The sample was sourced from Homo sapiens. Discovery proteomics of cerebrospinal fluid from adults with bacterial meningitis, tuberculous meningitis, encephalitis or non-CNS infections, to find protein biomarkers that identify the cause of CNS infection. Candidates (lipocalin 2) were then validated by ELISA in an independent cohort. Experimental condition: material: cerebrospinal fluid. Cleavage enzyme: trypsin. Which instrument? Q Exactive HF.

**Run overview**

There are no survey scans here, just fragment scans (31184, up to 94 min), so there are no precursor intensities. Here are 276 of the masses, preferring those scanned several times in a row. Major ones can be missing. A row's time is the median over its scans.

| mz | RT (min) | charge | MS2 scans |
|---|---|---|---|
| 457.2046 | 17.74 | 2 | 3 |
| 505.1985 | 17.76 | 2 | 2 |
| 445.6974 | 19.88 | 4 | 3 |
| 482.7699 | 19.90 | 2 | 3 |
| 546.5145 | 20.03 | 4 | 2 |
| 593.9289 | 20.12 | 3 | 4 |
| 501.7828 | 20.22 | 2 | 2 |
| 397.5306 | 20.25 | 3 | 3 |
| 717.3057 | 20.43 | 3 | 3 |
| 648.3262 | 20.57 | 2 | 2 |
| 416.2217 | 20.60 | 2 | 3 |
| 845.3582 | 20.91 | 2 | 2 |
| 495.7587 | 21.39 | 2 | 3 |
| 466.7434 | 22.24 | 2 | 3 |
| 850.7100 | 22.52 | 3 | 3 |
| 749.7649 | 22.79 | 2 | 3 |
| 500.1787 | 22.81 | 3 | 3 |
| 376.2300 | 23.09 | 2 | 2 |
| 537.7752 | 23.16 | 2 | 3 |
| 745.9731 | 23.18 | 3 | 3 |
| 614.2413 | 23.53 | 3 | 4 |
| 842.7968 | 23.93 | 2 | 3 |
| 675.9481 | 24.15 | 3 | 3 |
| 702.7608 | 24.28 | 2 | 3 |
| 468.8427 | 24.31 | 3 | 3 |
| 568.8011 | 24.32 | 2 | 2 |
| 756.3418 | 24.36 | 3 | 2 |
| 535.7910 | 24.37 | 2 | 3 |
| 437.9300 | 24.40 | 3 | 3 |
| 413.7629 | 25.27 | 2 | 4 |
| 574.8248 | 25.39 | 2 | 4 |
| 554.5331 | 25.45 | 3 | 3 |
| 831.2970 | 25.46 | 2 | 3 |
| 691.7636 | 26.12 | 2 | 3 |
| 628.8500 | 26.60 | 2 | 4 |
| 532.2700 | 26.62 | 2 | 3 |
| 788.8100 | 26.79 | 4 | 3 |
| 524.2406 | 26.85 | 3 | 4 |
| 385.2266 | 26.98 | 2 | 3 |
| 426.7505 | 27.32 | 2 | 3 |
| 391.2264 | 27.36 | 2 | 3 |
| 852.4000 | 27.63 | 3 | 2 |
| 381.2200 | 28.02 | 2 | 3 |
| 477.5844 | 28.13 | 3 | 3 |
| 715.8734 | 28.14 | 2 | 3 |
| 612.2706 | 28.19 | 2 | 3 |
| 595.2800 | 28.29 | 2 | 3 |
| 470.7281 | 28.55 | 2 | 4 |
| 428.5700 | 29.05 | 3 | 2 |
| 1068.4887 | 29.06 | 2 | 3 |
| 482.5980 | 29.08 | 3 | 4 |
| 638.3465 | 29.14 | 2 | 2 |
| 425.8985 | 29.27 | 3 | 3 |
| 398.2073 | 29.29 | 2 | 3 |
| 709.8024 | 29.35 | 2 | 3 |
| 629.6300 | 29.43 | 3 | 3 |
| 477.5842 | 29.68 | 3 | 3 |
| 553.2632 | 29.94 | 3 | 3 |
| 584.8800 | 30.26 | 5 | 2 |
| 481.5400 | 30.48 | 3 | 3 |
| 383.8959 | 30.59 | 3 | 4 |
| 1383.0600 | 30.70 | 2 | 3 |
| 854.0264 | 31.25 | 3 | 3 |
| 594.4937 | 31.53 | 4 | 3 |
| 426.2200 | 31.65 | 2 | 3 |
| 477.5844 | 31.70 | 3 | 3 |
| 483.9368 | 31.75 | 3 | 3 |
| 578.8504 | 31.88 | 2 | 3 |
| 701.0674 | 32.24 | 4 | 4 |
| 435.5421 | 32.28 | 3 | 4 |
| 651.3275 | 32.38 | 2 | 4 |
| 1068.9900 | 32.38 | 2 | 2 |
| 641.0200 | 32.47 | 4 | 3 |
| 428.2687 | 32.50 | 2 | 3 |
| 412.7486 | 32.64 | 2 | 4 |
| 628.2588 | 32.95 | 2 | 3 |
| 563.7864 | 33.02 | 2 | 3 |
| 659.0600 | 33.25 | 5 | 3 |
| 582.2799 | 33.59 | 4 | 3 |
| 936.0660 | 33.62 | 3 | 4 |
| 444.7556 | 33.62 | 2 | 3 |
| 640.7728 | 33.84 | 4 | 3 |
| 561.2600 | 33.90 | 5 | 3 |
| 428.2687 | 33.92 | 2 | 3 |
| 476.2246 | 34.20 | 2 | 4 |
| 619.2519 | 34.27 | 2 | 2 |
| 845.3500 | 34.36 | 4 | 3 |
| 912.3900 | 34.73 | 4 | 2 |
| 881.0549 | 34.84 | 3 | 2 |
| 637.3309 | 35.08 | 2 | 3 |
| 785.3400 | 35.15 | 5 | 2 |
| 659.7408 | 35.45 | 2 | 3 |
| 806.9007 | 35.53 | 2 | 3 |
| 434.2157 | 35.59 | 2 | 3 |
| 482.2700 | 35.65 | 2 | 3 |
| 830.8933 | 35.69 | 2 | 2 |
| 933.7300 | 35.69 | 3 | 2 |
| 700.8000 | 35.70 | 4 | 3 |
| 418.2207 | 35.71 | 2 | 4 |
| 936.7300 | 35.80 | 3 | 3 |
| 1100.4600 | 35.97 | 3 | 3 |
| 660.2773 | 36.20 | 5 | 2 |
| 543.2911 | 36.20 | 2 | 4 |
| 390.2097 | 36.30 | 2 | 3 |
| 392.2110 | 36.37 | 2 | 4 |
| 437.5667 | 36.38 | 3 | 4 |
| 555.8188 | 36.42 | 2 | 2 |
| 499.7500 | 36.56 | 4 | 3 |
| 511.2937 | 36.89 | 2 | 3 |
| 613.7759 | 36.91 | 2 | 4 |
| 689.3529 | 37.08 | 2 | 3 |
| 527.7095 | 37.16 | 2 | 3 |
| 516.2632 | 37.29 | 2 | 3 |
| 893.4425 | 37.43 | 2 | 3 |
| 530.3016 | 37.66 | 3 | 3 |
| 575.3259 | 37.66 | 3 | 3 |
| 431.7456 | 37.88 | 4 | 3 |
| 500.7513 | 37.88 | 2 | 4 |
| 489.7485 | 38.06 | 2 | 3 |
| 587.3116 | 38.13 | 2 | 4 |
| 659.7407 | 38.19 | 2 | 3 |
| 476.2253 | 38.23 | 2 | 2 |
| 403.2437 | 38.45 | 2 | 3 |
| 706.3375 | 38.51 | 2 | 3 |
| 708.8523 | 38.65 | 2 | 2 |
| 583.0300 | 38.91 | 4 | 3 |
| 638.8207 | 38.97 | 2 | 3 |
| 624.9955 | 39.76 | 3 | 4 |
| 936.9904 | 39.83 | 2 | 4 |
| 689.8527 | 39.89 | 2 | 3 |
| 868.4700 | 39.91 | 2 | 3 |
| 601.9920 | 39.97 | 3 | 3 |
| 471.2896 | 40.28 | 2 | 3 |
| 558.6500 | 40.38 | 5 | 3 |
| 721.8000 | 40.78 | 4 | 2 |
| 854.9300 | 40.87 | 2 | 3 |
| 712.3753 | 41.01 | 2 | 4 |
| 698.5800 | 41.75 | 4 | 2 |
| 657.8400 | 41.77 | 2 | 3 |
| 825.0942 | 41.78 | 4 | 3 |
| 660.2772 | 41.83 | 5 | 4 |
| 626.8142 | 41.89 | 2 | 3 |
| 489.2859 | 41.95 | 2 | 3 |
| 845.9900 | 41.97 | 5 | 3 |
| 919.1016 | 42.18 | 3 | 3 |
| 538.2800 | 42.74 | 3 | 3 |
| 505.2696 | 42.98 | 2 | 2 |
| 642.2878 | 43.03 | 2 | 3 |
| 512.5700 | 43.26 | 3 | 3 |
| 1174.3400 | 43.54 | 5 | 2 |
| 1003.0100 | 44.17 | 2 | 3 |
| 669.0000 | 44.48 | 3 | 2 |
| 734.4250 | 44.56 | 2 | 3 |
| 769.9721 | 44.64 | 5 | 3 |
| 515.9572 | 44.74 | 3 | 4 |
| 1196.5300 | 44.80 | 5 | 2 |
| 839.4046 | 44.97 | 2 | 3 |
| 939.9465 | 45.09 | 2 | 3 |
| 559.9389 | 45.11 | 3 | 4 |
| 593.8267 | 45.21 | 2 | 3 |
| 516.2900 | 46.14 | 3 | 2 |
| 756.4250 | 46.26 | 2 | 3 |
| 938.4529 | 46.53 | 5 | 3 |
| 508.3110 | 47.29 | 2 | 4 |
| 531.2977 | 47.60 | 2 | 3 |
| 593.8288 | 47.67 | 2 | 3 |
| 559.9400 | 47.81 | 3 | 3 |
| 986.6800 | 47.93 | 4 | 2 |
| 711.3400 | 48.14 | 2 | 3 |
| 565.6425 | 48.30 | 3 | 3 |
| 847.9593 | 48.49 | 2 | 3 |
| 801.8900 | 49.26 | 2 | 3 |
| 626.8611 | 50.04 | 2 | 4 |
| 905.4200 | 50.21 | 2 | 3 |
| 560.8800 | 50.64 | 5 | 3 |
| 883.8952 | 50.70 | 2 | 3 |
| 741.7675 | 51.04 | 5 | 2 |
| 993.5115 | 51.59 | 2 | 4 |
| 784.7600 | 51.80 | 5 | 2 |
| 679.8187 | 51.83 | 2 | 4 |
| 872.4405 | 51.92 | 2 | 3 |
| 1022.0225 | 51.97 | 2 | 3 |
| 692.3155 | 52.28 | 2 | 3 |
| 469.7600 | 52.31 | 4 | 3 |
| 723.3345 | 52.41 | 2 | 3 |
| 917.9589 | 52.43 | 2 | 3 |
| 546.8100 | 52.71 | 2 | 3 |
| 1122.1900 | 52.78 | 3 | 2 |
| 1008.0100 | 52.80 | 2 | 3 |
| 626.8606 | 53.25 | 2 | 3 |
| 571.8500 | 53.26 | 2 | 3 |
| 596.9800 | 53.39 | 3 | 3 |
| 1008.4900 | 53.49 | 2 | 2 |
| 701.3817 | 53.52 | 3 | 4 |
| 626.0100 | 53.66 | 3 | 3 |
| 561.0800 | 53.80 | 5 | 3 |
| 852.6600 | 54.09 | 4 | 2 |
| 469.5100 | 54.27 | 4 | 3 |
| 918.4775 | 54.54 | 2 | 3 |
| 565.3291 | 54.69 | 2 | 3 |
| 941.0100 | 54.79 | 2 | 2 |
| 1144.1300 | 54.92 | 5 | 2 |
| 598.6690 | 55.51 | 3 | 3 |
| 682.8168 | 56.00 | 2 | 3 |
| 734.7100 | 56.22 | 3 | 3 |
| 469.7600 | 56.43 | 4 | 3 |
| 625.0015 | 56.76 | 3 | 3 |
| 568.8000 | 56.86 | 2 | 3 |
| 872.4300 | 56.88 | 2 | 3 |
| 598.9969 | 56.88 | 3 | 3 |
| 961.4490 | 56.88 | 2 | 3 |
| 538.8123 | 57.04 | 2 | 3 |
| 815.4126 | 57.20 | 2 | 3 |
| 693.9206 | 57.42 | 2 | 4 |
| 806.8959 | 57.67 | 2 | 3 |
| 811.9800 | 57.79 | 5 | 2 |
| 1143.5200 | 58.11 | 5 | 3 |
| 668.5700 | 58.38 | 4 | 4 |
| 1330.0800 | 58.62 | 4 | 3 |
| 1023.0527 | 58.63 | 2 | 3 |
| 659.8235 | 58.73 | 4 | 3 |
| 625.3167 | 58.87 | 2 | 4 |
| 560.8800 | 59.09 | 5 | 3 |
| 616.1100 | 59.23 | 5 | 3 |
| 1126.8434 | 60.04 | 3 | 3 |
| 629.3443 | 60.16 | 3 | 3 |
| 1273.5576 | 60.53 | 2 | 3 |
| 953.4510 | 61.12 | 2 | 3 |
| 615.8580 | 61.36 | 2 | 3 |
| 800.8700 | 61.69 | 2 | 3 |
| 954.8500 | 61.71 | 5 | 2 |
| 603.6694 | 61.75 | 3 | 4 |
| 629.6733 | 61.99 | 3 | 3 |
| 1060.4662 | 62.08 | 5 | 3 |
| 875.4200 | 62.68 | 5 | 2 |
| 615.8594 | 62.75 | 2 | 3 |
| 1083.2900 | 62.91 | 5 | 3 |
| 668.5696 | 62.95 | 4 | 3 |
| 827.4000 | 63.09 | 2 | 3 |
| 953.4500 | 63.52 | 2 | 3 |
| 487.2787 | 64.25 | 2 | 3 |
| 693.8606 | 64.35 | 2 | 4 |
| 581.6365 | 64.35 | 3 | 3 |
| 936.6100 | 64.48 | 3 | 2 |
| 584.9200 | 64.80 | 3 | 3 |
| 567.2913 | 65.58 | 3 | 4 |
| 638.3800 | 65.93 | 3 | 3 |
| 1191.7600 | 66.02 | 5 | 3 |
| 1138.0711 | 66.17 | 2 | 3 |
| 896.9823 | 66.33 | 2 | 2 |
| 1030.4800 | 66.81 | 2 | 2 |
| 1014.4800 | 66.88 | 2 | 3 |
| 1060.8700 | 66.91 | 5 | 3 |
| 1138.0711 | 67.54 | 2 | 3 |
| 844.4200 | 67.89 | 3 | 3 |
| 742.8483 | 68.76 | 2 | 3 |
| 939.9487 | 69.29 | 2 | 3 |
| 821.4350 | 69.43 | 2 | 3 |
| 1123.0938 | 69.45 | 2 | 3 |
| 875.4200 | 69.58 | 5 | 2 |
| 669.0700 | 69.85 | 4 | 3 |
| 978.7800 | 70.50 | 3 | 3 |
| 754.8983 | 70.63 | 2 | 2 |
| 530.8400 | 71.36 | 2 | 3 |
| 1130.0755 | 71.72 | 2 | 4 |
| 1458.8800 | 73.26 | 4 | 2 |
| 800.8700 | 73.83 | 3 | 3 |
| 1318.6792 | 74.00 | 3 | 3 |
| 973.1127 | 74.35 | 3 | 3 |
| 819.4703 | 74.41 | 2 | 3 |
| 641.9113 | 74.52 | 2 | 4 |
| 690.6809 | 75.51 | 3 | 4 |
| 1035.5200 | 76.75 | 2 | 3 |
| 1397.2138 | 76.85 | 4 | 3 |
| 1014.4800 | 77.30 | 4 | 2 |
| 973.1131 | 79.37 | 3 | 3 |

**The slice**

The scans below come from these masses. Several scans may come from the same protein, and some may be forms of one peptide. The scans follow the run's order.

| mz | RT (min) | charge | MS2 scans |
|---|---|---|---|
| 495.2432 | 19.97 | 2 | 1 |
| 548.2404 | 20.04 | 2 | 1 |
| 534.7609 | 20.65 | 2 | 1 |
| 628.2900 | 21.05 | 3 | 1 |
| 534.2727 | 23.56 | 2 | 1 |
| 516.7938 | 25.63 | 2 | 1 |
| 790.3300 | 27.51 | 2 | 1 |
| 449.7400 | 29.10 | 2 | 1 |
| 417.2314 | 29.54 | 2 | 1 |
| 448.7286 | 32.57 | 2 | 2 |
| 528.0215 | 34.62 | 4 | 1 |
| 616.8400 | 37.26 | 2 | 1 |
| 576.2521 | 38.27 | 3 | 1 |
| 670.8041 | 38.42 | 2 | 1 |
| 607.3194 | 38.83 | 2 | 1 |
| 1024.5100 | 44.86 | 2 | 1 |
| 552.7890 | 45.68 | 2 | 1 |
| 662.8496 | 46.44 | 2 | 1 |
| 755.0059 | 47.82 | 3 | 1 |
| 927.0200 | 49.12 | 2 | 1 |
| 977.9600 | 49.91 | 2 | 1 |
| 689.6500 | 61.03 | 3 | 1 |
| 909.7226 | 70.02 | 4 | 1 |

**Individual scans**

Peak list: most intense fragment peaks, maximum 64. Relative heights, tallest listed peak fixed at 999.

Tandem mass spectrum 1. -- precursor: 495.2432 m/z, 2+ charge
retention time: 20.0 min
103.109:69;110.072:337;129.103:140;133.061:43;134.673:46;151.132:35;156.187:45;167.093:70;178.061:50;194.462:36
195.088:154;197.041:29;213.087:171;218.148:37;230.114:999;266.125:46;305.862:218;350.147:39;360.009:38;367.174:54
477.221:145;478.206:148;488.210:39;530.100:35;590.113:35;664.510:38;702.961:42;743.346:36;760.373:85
Fragment ions: 230.114 b2; 110.072 H immonium; 213.087 b2-NH3; 478.206 b4-NH3; 477.221 b4-H2O; 760.373 b7; 367.174 b3; 266.125 internal HQ; 133.061 y1; 350.147 b3-NH3; 743.346 b7-NH3
Leading candidate: QTHQPPAPN (98%)
Source protein: Complement C1q subcomponent subunit C (C1QC, P02747)

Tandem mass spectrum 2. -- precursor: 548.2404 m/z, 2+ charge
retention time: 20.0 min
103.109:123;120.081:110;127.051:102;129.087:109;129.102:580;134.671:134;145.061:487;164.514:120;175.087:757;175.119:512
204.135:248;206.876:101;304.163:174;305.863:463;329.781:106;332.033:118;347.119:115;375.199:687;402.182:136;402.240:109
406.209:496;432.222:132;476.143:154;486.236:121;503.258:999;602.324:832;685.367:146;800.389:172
Fragment ions: 503.258 y4; 602.324 y5; 375.199 y3; 175.119 y1; 145.061 b2; 304.163 y2; 800.389 y7-CH4SO; 476.143 b5-H2O; 685.367 y6-CH4SO; 486.236 y4-NH3; 347.119 b4; 127.051 b2-H2O
Leading candidate: SGSDM(+15.99)VQAER (99%)
Source protein: Complement C3 (C3, P01024)

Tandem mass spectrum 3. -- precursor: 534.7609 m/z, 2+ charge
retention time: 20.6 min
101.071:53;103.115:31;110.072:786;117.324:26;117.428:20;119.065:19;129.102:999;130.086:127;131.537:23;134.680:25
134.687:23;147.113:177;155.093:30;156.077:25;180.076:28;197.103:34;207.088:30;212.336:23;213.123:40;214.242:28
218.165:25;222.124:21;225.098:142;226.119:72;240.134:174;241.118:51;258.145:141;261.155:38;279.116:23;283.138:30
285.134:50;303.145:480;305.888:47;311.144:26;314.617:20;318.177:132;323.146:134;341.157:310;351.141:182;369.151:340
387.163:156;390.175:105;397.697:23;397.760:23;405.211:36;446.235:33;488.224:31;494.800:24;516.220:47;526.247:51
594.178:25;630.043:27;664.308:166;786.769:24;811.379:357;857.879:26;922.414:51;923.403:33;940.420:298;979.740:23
Fragment ions: 129.102 y1-H2O; 303.145 b5-H2O^2; 811.379 y7; 940.420 y8; 147.113 y1; 240.134 b2-H2O; 664.308 y6; 387.163 internal SQGN; 258.145 b2; 318.177 y3; 130.086 y1-NH3; 101.071 Q immonium; 241.118 b2-NH3; 922.414 b8; 526.247 parent-NH3^2; 261.155 y2; 405.211 b3; 923.403 y8-NH3; 446.235 y4
Leading candidate: KEFMSQGNK (99%)
Source protein: Complement C1r subcomponent (C1R, P00736)

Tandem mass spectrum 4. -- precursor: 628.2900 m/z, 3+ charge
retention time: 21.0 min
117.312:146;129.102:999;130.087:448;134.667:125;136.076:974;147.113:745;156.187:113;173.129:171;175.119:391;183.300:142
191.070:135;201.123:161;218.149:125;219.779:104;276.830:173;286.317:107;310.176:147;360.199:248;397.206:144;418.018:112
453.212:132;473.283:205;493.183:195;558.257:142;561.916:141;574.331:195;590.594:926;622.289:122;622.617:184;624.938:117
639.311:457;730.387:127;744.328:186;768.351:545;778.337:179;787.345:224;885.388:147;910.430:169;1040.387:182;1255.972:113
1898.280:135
Fragment ions: 129.102 y1-H2O; 136.076 Y immonium; 590.594 y16^3; 147.113 y1; 768.351 y7; 639.311 y6; 130.087 y1-NH3; 787.345 b15^2; 622.617 parent-NH3^3; 778.337 b15-H2O^2; 173.129 a2; 201.123 b2; 310.176 y2; 885.388 y16^2; 397.206 y3; 558.257 b10^2; 622.289 parent-H2O^3
Leading candidate: ISCTIANRCH[+15.9949]EGGQSYK (30%)
Source protein: Fibronectin (FN1, P02751), if the peptide is right

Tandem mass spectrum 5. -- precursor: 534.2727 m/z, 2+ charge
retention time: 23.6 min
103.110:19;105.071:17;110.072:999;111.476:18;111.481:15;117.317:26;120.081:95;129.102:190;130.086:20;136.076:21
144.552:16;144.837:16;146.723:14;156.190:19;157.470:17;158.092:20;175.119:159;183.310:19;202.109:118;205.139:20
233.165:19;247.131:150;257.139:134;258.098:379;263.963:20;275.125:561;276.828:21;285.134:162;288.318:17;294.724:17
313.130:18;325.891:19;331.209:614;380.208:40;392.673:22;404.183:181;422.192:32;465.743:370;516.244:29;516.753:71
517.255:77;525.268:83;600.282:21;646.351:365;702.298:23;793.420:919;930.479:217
Fragment ions: 110.072 H immonium; 793.420 y7; 331.209 y3; 275.125 b2; 465.743 y8^2; 646.351 y6; 930.479 y8; 404.183 b3-H2O; 285.134 internal HF; 175.119 y1; 247.131 a2; 257.139 internal HF-CO; 120.081 F immonium; 525.268 parent-H2O^2; 422.192 b3; 516.244 y5-NH3; 158.092 y1-NH3
Leading candidate: HHFISDGVR (99%)
Source protein: Complement C3 (C3, P01024)

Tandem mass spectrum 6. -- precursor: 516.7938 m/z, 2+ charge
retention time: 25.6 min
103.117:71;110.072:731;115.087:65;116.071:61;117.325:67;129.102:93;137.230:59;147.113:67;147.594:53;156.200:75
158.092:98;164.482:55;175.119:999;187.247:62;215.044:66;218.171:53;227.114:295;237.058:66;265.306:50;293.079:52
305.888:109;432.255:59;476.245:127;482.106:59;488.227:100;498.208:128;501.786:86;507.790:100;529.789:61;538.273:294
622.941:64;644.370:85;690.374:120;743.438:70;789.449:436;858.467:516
Fragment ions: 175.119 y1; 858.467 b8; 789.449 y7; 227.114 b2-NH3; 476.245 y4; 690.374 y6; 507.790 parent-H2O^2; 158.092 y1-NH3; 644.370 b6; 743.438 b7
Leading candidate: SRVTISVDR (99%)
Source protein: Immunoglobulin heavy variable 4-30-2 (IGHV4-30-2, A0A087WSY4)

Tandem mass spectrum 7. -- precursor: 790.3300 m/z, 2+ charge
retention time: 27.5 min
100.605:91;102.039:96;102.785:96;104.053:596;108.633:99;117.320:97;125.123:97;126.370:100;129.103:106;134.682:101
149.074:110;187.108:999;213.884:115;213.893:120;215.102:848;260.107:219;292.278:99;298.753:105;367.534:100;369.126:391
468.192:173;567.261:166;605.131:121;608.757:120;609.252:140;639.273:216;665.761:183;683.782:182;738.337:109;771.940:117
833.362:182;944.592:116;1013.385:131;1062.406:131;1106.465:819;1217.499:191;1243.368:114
Fragment ions: 187.108 a2; 215.102 b2; 1106.465 y9; 104.053 M immonium; 369.126 y2; 260.107 internal MQ; 1217.499 y10-NH3; 833.362 y6; 468.192 y3; 567.261 y4; 609.252 y10-NH3^2; 1013.385 b9; 608.757 y10-H2O^2; 129.103 y1-H2O
Leading candidate: DVMQGTDEHVVC[+119.0041]K (40%)
Source protein: Immunoglobulin heavy constant mu (IGHM, P01871), if the peptide is right

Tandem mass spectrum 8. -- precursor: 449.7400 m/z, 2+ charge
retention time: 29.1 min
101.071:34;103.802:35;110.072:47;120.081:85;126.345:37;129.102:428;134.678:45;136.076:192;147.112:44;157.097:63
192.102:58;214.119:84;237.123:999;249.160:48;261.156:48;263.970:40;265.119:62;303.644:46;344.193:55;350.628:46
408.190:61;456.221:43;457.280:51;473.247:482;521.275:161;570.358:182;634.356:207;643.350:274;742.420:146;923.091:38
Fragment ions: 237.123 a2; 129.102 y1-H2O; 634.356 y5; 136.076 Y immonium; 570.358 y5-CH4SO; 521.275 y4; 265.119 b2; 408.190 y3; 344.193 y3-CH4SO; 457.280 y4-CH4SO; 261.156 y2; 147.112 y1
Leading candidate: TYLIM(+15.99)NK (99%)
Source protein: Complement C3 (C3, P01024)

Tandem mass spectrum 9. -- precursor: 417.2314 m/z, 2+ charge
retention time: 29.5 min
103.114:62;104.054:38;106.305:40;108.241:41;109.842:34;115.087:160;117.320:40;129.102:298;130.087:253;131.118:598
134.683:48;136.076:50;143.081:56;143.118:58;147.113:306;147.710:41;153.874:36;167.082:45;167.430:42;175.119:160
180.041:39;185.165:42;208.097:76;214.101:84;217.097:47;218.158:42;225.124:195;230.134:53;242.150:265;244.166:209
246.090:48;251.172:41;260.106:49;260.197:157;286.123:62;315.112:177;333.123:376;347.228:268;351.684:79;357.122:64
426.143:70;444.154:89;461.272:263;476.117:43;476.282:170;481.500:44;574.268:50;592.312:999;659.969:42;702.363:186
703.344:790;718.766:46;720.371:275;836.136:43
Fragment ions: 592.312 y5; 703.344 y6-NH3; 333.123 internal MNS; 147.113 y1; 129.102 y1-H2O; 720.371 y6; 347.228 y3; 242.150 b2; 461.272 y4; 130.087 y1-NH3; 225.124 b2-NH3; 702.363 y6-H2O; 315.112 internal MNS-H2O; 260.197 y2; 351.684 y6-H2O^2; 574.268 b5; 260.106 internal QM; 246.090 internal MN; 104.054 M immonium
Leading candidate: LQMNSLK (99%)
Source protein: Immunoglobulin heavy variable 3-15 (IGHV3-15, A0A0B4J1V0) (or a close relative)

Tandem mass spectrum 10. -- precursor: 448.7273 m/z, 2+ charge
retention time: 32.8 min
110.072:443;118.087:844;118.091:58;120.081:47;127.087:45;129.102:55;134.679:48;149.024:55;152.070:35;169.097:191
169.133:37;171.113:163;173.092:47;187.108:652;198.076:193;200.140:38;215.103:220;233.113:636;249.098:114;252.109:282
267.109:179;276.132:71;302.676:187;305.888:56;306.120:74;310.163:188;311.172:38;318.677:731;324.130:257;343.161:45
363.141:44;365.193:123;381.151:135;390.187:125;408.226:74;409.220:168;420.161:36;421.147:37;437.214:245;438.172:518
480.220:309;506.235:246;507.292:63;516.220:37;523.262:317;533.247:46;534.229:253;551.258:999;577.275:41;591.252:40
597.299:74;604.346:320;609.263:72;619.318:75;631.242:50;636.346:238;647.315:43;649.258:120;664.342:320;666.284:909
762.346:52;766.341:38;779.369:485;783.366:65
Fragment ions: 551.258 b5; 118.087 y1; 233.113 y2; 438.172 internal GEHN; 779.369 b7; 110.072 H immonium; 664.342 b6; 523.262 a5; 480.220 internal HNID; 252.109 internal HN; 324.130 internal GEH; 534.229 b5-NH3; 437.214 b4; 636.346 a6; 215.103 y2-H2O; 267.109 internal EH; 409.220 a4; 171.113 b2; 381.151 internal EHN; 390.187 b7^2; 365.193 internal HNI; 249.098 internal EH-H2O; 597.299 y5; 306.120 internal GEH-H2O; 276.132 b5^2; 783.366 y7; 762.346 b7-NH3; 533.247 b5-H2O; 343.161 internal NID; 363.141 internal EHN-H2O; 647.315 b6-NH3; 766.341 y7-NH3
Leading candidate: LGEHNIDV (99%)
Source protein: Trypsin (P00761, Sus scrofa), a common contaminant

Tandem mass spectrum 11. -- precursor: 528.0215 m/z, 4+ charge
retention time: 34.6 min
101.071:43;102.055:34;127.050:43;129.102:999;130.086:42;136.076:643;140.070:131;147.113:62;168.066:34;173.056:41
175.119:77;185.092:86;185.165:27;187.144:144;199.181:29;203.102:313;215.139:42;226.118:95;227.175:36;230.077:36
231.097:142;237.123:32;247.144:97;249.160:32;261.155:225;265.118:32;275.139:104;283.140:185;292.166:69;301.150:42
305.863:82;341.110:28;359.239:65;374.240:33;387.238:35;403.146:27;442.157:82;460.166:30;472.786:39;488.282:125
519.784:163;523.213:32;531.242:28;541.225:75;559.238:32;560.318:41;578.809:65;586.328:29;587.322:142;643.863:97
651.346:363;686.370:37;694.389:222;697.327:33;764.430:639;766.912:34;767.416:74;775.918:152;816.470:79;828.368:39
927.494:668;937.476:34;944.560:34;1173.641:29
Fragment ions: 129.102 y1-H2O; 136.076 Y immonium; 203.102 a2; 261.155 y2; 694.389 y11^2; 775.918 y12^2; 231.097 b2; 587.322 y9^2; 643.863 y10^2; 442.157 b5-H2O; 816.470 y6; 541.225 b6-H2O; 578.809 y9-NH3^2; 147.113 y1; 101.071 Q immonium; 130.086 y1-NH3; 560.318 y4; 472.786 y7^2; 230.077 internal GDG; 102.055 E immonium; 766.912 y12-H2O^2; 944.560 y7; 374.240 y3; 559.238 b6; 460.166 b5; 1173.641 y9; 531.242 a6; 403.146 b4
Leading candidate: TEGDGVYTLNDKKQWINK (99%)
Source protein: Haptoglobin (HP, P00738) (or a close relative)
Another precursor seems to contribute: KYLYEIAR (2+), giving 175.119 y1; 292.166 b2; 359.239 y3; 488.282 y4; 651.346 y5; 764.430 y6; 927.494 y7

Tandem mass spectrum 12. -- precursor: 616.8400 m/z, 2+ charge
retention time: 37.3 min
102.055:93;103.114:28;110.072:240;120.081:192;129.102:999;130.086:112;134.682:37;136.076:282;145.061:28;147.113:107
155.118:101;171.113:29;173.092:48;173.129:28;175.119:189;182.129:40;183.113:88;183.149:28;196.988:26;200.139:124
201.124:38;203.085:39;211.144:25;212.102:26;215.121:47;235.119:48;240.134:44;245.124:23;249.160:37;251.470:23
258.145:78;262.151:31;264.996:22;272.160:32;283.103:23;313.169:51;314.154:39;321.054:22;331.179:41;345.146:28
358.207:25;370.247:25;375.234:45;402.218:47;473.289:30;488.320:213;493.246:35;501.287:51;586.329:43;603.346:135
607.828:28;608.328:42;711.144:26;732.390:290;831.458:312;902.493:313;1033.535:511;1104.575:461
Fragment ions: 1033.535 y9; 1104.575 y10; 902.493 y8; 831.458 y7; 732.390 y6; 488.320 y4; 175.119 y1; 603.346 y5; 200.139 b2; 102.055 E immonium; 183.113 b2-NH3; 501.287 b5; 313.169 b3-H2O; 402.218 b4; 375.234 y3; 608.328 parent-NH3^2; 331.179 b3; 182.129 b2-H2O; 314.154 b3-NH3; 203.085 internal AM; 201.124 internal IS; 262.151 y2; 473.289 a5; 171.113 internal AV; 173.129 internal IS-CO; 607.828 parent-H2O^2; 358.207 y3-NH3; 245.124 y2-NH3
Leading candidate: KAMAVEDIISR (99%)
Source protein: Complement component C8 alpha chain (C8A, P07357)

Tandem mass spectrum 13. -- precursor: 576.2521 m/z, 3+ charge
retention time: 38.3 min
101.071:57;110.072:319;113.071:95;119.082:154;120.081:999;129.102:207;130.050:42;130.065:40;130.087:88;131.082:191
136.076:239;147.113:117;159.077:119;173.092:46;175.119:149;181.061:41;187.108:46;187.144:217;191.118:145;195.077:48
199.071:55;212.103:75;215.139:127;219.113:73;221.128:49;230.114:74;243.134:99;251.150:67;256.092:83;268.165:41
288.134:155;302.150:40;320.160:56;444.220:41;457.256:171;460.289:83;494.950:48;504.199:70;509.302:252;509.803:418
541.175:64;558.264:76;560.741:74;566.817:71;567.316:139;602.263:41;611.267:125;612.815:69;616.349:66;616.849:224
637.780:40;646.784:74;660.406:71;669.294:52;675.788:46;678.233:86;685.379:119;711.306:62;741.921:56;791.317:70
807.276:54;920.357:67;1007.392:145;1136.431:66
Fragment ions: 120.081 F immonium; 110.072 H immonium; 129.102 y1-H2O; 131.082 a2; 288.134 b3-H2O; 159.077 b2; 147.113 y1; 130.087 y1-NH3; 920.357 y5; 1136.431 y7; 711.306 y10^2; 320.160 internal TFA; 807.276 y4; 675.788 y9^2; 302.150 internal TFA-H2O
Leading candidate: GTFATLSELHC[+305.0682]DK (35%)
Source protein: Hemoglobin subunit beta (HBB, P68871) (or a close relative), if the peptide is right

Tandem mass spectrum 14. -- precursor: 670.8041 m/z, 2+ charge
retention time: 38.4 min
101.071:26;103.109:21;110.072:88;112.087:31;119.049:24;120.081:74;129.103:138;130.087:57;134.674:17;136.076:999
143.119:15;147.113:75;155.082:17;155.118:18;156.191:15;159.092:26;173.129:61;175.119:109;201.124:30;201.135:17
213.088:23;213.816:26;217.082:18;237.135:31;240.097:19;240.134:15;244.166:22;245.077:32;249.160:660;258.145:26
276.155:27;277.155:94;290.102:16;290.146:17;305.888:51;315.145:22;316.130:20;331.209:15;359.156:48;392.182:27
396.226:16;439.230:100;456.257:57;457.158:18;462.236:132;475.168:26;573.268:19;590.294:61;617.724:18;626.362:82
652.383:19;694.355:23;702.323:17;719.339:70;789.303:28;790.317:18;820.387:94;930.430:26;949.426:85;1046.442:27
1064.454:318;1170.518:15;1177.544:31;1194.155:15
Fragment ions: 136.076 Y immonium; 249.160 a2; 1064.454 y8; 129.103 y1-H2O; 462.236 y3; 820.387 y6; 277.155 b2; 949.426 y7; 147.113 y1; 719.339 y5; 590.294 y4; 130.087 y1-NH3; 359.156 internal TEQ; 245.077 internal DE; 1177.544 y9; 392.182 b3; 276.155 y2; 1046.442 y8-H2O; 159.092 W immonium; 101.071 Q immonium; 258.145 y2-H2O; 475.168 internal DETE; 315.145 internal QW; 316.130 internal WE; 573.268 y4-NH3; 217.082 internal DE-CO
Leading candidate: YLDETEQWEK (99%)
Source protein: Complement C3 (C3, P01024)

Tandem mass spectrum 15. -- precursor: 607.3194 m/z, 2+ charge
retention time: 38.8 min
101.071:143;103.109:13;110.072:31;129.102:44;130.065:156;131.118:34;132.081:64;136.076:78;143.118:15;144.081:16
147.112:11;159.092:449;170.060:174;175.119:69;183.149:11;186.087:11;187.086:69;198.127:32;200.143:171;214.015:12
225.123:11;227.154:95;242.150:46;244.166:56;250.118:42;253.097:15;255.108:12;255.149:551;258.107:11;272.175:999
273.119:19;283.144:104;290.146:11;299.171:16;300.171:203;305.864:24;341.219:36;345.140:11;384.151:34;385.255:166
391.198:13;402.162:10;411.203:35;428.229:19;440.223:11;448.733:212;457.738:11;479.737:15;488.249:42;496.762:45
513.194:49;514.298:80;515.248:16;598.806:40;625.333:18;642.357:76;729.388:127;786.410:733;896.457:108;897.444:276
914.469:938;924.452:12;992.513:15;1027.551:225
Fragment ions: 272.175 y2; 914.469 y8; 786.410 y7; 159.092 W immonium; 897.444 y8-NH3; 1027.551 y9; 448.733 y8-H2O^2; 300.171 b2; 385.255 y3; 101.071 Q immonium; 729.388 y6; 896.457 y8-H2O; 514.298 y4; 642.357 y5; 175.119 y1; 242.150 internal LQ; 598.806 parent-NH3^2; 411.203 b3-NH3; 428.229 b3; 273.119 internal QGS; 625.333 y5-NH3; 299.171 internal LQG; 255.108 internal QGS-H2O; 924.452 b8-H2O; 186.087 internal QG; 457.738 y8^2; 345.140 internal SQE; 258.107 internal QE; 402.162 internal GSQE
Leading candidate: WLQGSQELPR (99%)
Source protein: Immunoglobulin alpha-2 heavy chain (P0DOX2) (or a close relative)

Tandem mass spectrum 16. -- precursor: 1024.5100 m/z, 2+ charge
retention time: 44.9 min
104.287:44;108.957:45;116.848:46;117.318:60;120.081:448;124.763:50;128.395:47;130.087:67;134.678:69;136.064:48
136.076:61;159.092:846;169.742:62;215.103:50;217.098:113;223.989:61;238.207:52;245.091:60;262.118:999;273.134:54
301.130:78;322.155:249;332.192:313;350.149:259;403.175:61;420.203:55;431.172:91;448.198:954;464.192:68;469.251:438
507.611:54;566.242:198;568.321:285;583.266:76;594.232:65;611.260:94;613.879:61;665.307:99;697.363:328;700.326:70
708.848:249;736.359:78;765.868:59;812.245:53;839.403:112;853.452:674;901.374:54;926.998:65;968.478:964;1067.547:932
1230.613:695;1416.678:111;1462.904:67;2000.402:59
Fragment ions: 968.478 y9; 1067.547 y10; 159.092 W immonium; 1230.613 y11; 853.452 y8; 120.081 F immonium; 469.251 y4; 697.363 y6; 332.192 y3; 568.321 y5; 350.149 internal WY; 708.848 y12^2; 322.155 internal WY-CO; 1416.678 y12; 130.087 y1-NH3; 136.076 Y immonium; 215.103 internal VD
Leading candidate: EVQFKWYVDGVEVHNAK (99%)
Source protein: Immunoglobulin heavy constant gamma 3 (IGHG3, P01860)

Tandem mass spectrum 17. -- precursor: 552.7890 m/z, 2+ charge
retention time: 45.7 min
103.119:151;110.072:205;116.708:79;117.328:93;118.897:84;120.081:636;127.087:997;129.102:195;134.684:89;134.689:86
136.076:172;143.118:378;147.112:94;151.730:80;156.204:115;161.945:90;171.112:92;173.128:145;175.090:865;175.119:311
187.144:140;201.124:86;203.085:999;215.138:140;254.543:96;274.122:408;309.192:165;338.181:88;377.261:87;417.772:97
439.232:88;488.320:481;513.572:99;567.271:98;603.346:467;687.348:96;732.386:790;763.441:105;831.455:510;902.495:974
Against scan 12, the neutral mass is about 128.10 Da lighter. Recurring here: that scan's y1, y4, y5, y6, y7 and y8. Moved by the same mass: that scan's b4 to 274.122 (b3 here).
Fragment ions: 203.085 b2; 902.495 y8; 175.090 a2; 732.386 y6; 831.455 y7; 488.320 y4; 603.346 y5; 274.122 b3; 143.118 internal AV-CO; 175.119 y1; 173.128 internal IS-CO; 171.112 internal AV; 201.124 internal IS
Leading candidate: AMAVEDIISR (99%)
Source protein: Complement component C8 alpha chain (C8A, P07357)

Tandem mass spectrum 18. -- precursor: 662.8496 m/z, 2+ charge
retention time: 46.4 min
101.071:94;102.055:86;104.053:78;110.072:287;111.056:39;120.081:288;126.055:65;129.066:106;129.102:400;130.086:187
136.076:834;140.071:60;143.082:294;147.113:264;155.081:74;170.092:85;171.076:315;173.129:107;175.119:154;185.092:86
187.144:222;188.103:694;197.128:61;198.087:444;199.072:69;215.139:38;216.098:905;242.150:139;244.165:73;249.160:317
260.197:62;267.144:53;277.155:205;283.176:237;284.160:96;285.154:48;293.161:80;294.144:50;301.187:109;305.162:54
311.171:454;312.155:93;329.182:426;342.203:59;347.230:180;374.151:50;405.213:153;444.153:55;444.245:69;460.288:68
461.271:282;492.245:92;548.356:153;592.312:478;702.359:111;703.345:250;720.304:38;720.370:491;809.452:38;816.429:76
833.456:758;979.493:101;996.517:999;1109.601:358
Against scan 9, this peptide measures about 491.24 Da heavier. Recurring here: that scan's y1, y2, y3, y4, y5 and y6.
Fragment ions: 996.517 y8; 216.098 b2; 136.076 Y immonium; 833.456 y7; 188.103 a2; 720.370 y6; 592.312 y5; 311.171 b3-H2O; 198.087 b2-H2O; 329.182 b3; 129.102 y1-H2O; 1109.601 y9; 249.160 internal LY-CO; 461.271 y4; 147.113 y1; 703.345 y6-NH3; 187.144 internal TL-CO; 277.155 internal LY; 130.086 y1-NH3; 347.230 y3; 405.213 internal YLQ; 242.150 internal LQ; 702.359 y6-H2O; 301.187 a3; 979.493 y8-NH3; 101.071 Q immonium; 312.155 b3-NH3; 492.245 b4; 104.053 M immonium; 816.429 y7-NH3; 444.245 y4-NH3; 199.072 b2-NH3; 260.197 y2; 197.128 internal TL-H2O; 374.151 internal QMN; 215.139 internal TL
Leading candidate: NTLYLQMNSLK (99%)
Source protein: Immunoglobulin heavy variable 3-15 (IGHV3-15, A0A0B4J1V0)

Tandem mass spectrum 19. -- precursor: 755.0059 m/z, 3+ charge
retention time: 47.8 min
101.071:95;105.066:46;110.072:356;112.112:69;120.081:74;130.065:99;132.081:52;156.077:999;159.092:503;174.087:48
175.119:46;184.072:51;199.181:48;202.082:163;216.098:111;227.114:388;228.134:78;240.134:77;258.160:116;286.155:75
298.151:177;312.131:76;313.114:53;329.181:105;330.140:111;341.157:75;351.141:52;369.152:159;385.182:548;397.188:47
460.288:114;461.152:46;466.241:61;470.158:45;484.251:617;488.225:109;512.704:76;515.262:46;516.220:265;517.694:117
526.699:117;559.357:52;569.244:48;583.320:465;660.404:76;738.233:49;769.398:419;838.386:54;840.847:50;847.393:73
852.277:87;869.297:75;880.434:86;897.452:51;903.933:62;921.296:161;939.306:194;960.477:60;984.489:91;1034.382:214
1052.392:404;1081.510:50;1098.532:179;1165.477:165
Fragment ions: nothing assigned
Leading candidate: unidentified

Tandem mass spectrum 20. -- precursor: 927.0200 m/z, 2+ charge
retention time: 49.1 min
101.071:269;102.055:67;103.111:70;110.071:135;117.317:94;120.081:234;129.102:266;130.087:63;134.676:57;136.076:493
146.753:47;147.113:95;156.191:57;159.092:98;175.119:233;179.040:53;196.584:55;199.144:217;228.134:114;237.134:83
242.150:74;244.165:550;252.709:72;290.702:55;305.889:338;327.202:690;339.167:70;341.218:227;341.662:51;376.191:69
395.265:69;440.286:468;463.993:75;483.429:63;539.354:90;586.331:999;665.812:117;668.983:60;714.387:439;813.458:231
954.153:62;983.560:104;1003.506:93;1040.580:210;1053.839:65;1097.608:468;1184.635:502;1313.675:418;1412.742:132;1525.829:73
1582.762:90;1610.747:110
Fragment ions: 327.202 b3; 244.165 y2; 440.286 b4; 129.102 y1-H2O; 341.218 internal LNL; 1412.742 y13; 147.113 y1; 1525.829 y14; 130.087 y1-NH3
Leading candidate: TPKISMPDVNLNLKGPK via the M+1 peak (55%)
Source protein: Neuroblast differentiation-associated protein AHNAK (AHNAK, Q09666), if the peptide is right

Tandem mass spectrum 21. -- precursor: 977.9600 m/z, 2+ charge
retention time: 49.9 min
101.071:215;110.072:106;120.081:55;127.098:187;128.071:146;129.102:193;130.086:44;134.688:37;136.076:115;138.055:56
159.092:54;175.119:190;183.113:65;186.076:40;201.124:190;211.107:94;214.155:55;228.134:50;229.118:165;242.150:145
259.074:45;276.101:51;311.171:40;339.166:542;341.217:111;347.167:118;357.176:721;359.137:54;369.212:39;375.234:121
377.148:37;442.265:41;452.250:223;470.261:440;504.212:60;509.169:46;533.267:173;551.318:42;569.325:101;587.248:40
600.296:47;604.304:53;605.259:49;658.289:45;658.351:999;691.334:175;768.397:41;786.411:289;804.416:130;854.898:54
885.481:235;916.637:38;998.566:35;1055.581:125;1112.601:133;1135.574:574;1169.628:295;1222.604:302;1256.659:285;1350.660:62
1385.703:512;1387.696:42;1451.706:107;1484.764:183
Fragment ions: 357.176 b3; 339.166 b3-H2O; 101.071 Q immonium; 175.119 y1; 201.124 a2; 229.118 b2; 347.167 y3; 1451.706 y14; 211.107 b2-H2O; 1350.660 y13; 504.212 b4; 359.137 internal QM(+15.99)T-H2O; 854.898 y16-H2O^2; 605.259 b5; 587.248 b5-H2O; 377.148 internal QM(+15.99)T
Leading candidate: DIQM(+15.99)TQTTS(+27.99)SLSASLGDR (5%) / DIQM(+15.99)TQTTSS(+27.99)LSASLGDR (5%) / DIQM(+15.99)TQTTSSLS(+27.99)ASLGDR (5%) / DIQM(+15.99)TQTTSSLSAS(+27.99)LGDR (5%)
Positional isomers that this scan does not fully resolve.

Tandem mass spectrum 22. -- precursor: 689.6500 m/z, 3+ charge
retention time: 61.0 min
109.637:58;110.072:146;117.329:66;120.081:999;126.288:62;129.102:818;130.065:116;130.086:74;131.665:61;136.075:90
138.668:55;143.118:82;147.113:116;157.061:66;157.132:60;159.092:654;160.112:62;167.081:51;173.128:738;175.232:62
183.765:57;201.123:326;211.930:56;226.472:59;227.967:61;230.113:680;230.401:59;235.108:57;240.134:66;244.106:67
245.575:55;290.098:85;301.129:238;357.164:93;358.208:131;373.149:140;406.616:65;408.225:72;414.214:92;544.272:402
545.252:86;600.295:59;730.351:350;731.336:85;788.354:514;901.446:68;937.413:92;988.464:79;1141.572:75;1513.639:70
Fragment ions: 120.081 F immonium; 173.128 internal LS-CO; 230.113 y2; 159.092 W immonium; 788.354 b6; 544.272 y5; 730.351 y6; 201.123 internal LS; 301.129 b2; 110.072 H immonium; 373.149 internal WGE; 358.208 y3; 357.164 b5-H2O^2; 414.214 b3; 136.075 Y immonium; 545.252 b4; 290.098 internal SSD; 731.336 b5; 988.464 b8; 901.446 b7; 244.106 internal WG
Leading candidate: HYLMWGLSSDFWGEKPN (99%)
Source protein: Complement C3 (C3, P01024)

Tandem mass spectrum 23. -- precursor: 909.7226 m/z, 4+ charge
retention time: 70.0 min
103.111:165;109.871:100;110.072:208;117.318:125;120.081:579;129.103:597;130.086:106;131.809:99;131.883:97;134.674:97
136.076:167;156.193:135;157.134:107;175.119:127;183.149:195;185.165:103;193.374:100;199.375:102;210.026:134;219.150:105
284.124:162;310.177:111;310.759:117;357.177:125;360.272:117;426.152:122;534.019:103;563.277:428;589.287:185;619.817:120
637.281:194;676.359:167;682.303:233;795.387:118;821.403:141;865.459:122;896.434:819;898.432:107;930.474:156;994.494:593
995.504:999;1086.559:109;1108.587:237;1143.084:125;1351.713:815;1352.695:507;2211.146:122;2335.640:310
Fragment ions: 995.504 y8; 896.434 y7; 1351.713 b12; 994.494 b18^2; 120.081 F immonium; 563.277 b10^2; 1108.587 y9; 682.303 y5; 110.072 H immonium; 637.281 internal PPPSEE; 676.359 b12^2; 175.119 y1; 357.177 internal LNE; 865.459 b16^2; 619.817 b11^2; 795.387 y6; 1086.559 b20^2
Leading candidate: SGNTFRPEVHLLPPPSEELALNELVTLTC[+119.0041]LAR (35%)
Source protein: Immunoglobulin alpha-2 heavy chain (P0DOX2) (or a close relative), if the peptide is right

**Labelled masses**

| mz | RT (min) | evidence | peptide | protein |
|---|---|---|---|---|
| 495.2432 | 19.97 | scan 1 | QTHQPPAPN | C1QC |
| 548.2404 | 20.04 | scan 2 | SGSDM(+15.99)VQAER | C3 |
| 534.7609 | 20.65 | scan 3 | KEFMSQGNK | C1R |
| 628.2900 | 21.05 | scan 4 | ISCTIANRCH[+15.9949]EGGQSYK (only a guess) | FN1, if the peptide is right |
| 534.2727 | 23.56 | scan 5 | HHFISDGVR | C3 |
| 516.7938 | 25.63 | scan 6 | SRVTISVDR | IGHV4-30-2 |
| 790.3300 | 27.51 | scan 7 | DVMQGTDEHVVC[+119.0041]K (only a guess) | IGHM, if the peptide is right |
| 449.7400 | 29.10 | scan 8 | TYLIM(+15.99)NK | C3 |
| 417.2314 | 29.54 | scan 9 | LQMNSLK | IGHV3-15 (or a close relative) |
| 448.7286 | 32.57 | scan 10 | LGEHNIDV | Trypsin (P00761) of Sus scrofa, a contaminant |
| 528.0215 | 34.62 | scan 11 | TEGDGVYTLNDKKQWINK | HP (or a close relative) |
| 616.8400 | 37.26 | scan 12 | KAMAVEDIISR | C8A |
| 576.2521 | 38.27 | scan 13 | GTFATLSELHC[+305.0682]DK (only a guess) | HBB (or a close relative), if the peptide is right |
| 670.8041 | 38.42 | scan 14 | YLDETEQWEK | C3 |
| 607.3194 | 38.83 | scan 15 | WLQGSQELPR | Immunoglobulin alpha-2 heavy chain (P0DOX2) (or a close relative) |
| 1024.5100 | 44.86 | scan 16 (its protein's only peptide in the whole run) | EVQFKWYVDGVEVHNAK | IGHG3 (rests on one peptide) |
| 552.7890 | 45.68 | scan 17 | AMAVEDIISR | C8A |
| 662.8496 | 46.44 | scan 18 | NTLYLQMNSLK | IGHV3-15 |
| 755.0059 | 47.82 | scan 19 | unlabelled | - |
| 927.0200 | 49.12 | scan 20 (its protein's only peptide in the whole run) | TPKISMPDVNLNLKGPK via the M+1 peak (uncertain) | AHNAK, if the peptide is right (rests on one peptide) |
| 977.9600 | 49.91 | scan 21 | DIQM(+15.99)TQTTS(+27.99)SLSASLGDR (only a guess) | - |
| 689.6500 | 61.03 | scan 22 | HYLMWGLSSDFWGEKPN | C3 |
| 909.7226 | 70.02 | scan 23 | SGNTFRPEVHLLPPPSEELALNELVTLTC[+119.0041]LAR (only a guess) | Immunoglobulin alpha-2 heavy chain (P0DOX2) (or a close relative), if the peptide is right |

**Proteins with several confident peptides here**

- Scans 2, 5, 8, 14 and 22: 5 peptides of Complement C3 (C3, P01024). These scans cover residues 334-343, 491-497, 918-926, 1027-1036 and 1601-1617 of its 1663 residues.
- Scans 9 and 18: 2 peptides of Immunoglobulin heavy variable 3-15 (IGHV3-15, A0A0B4J1V0). These scans cover residues 98-108 of its 119 residues. 1 of the peptides could also come from a close relative.
- Scans 12 and 17: 2 peptides of Complement component C8 alpha chain (C8A, P07357). These scans cover residues 412-422 of its 584 residues.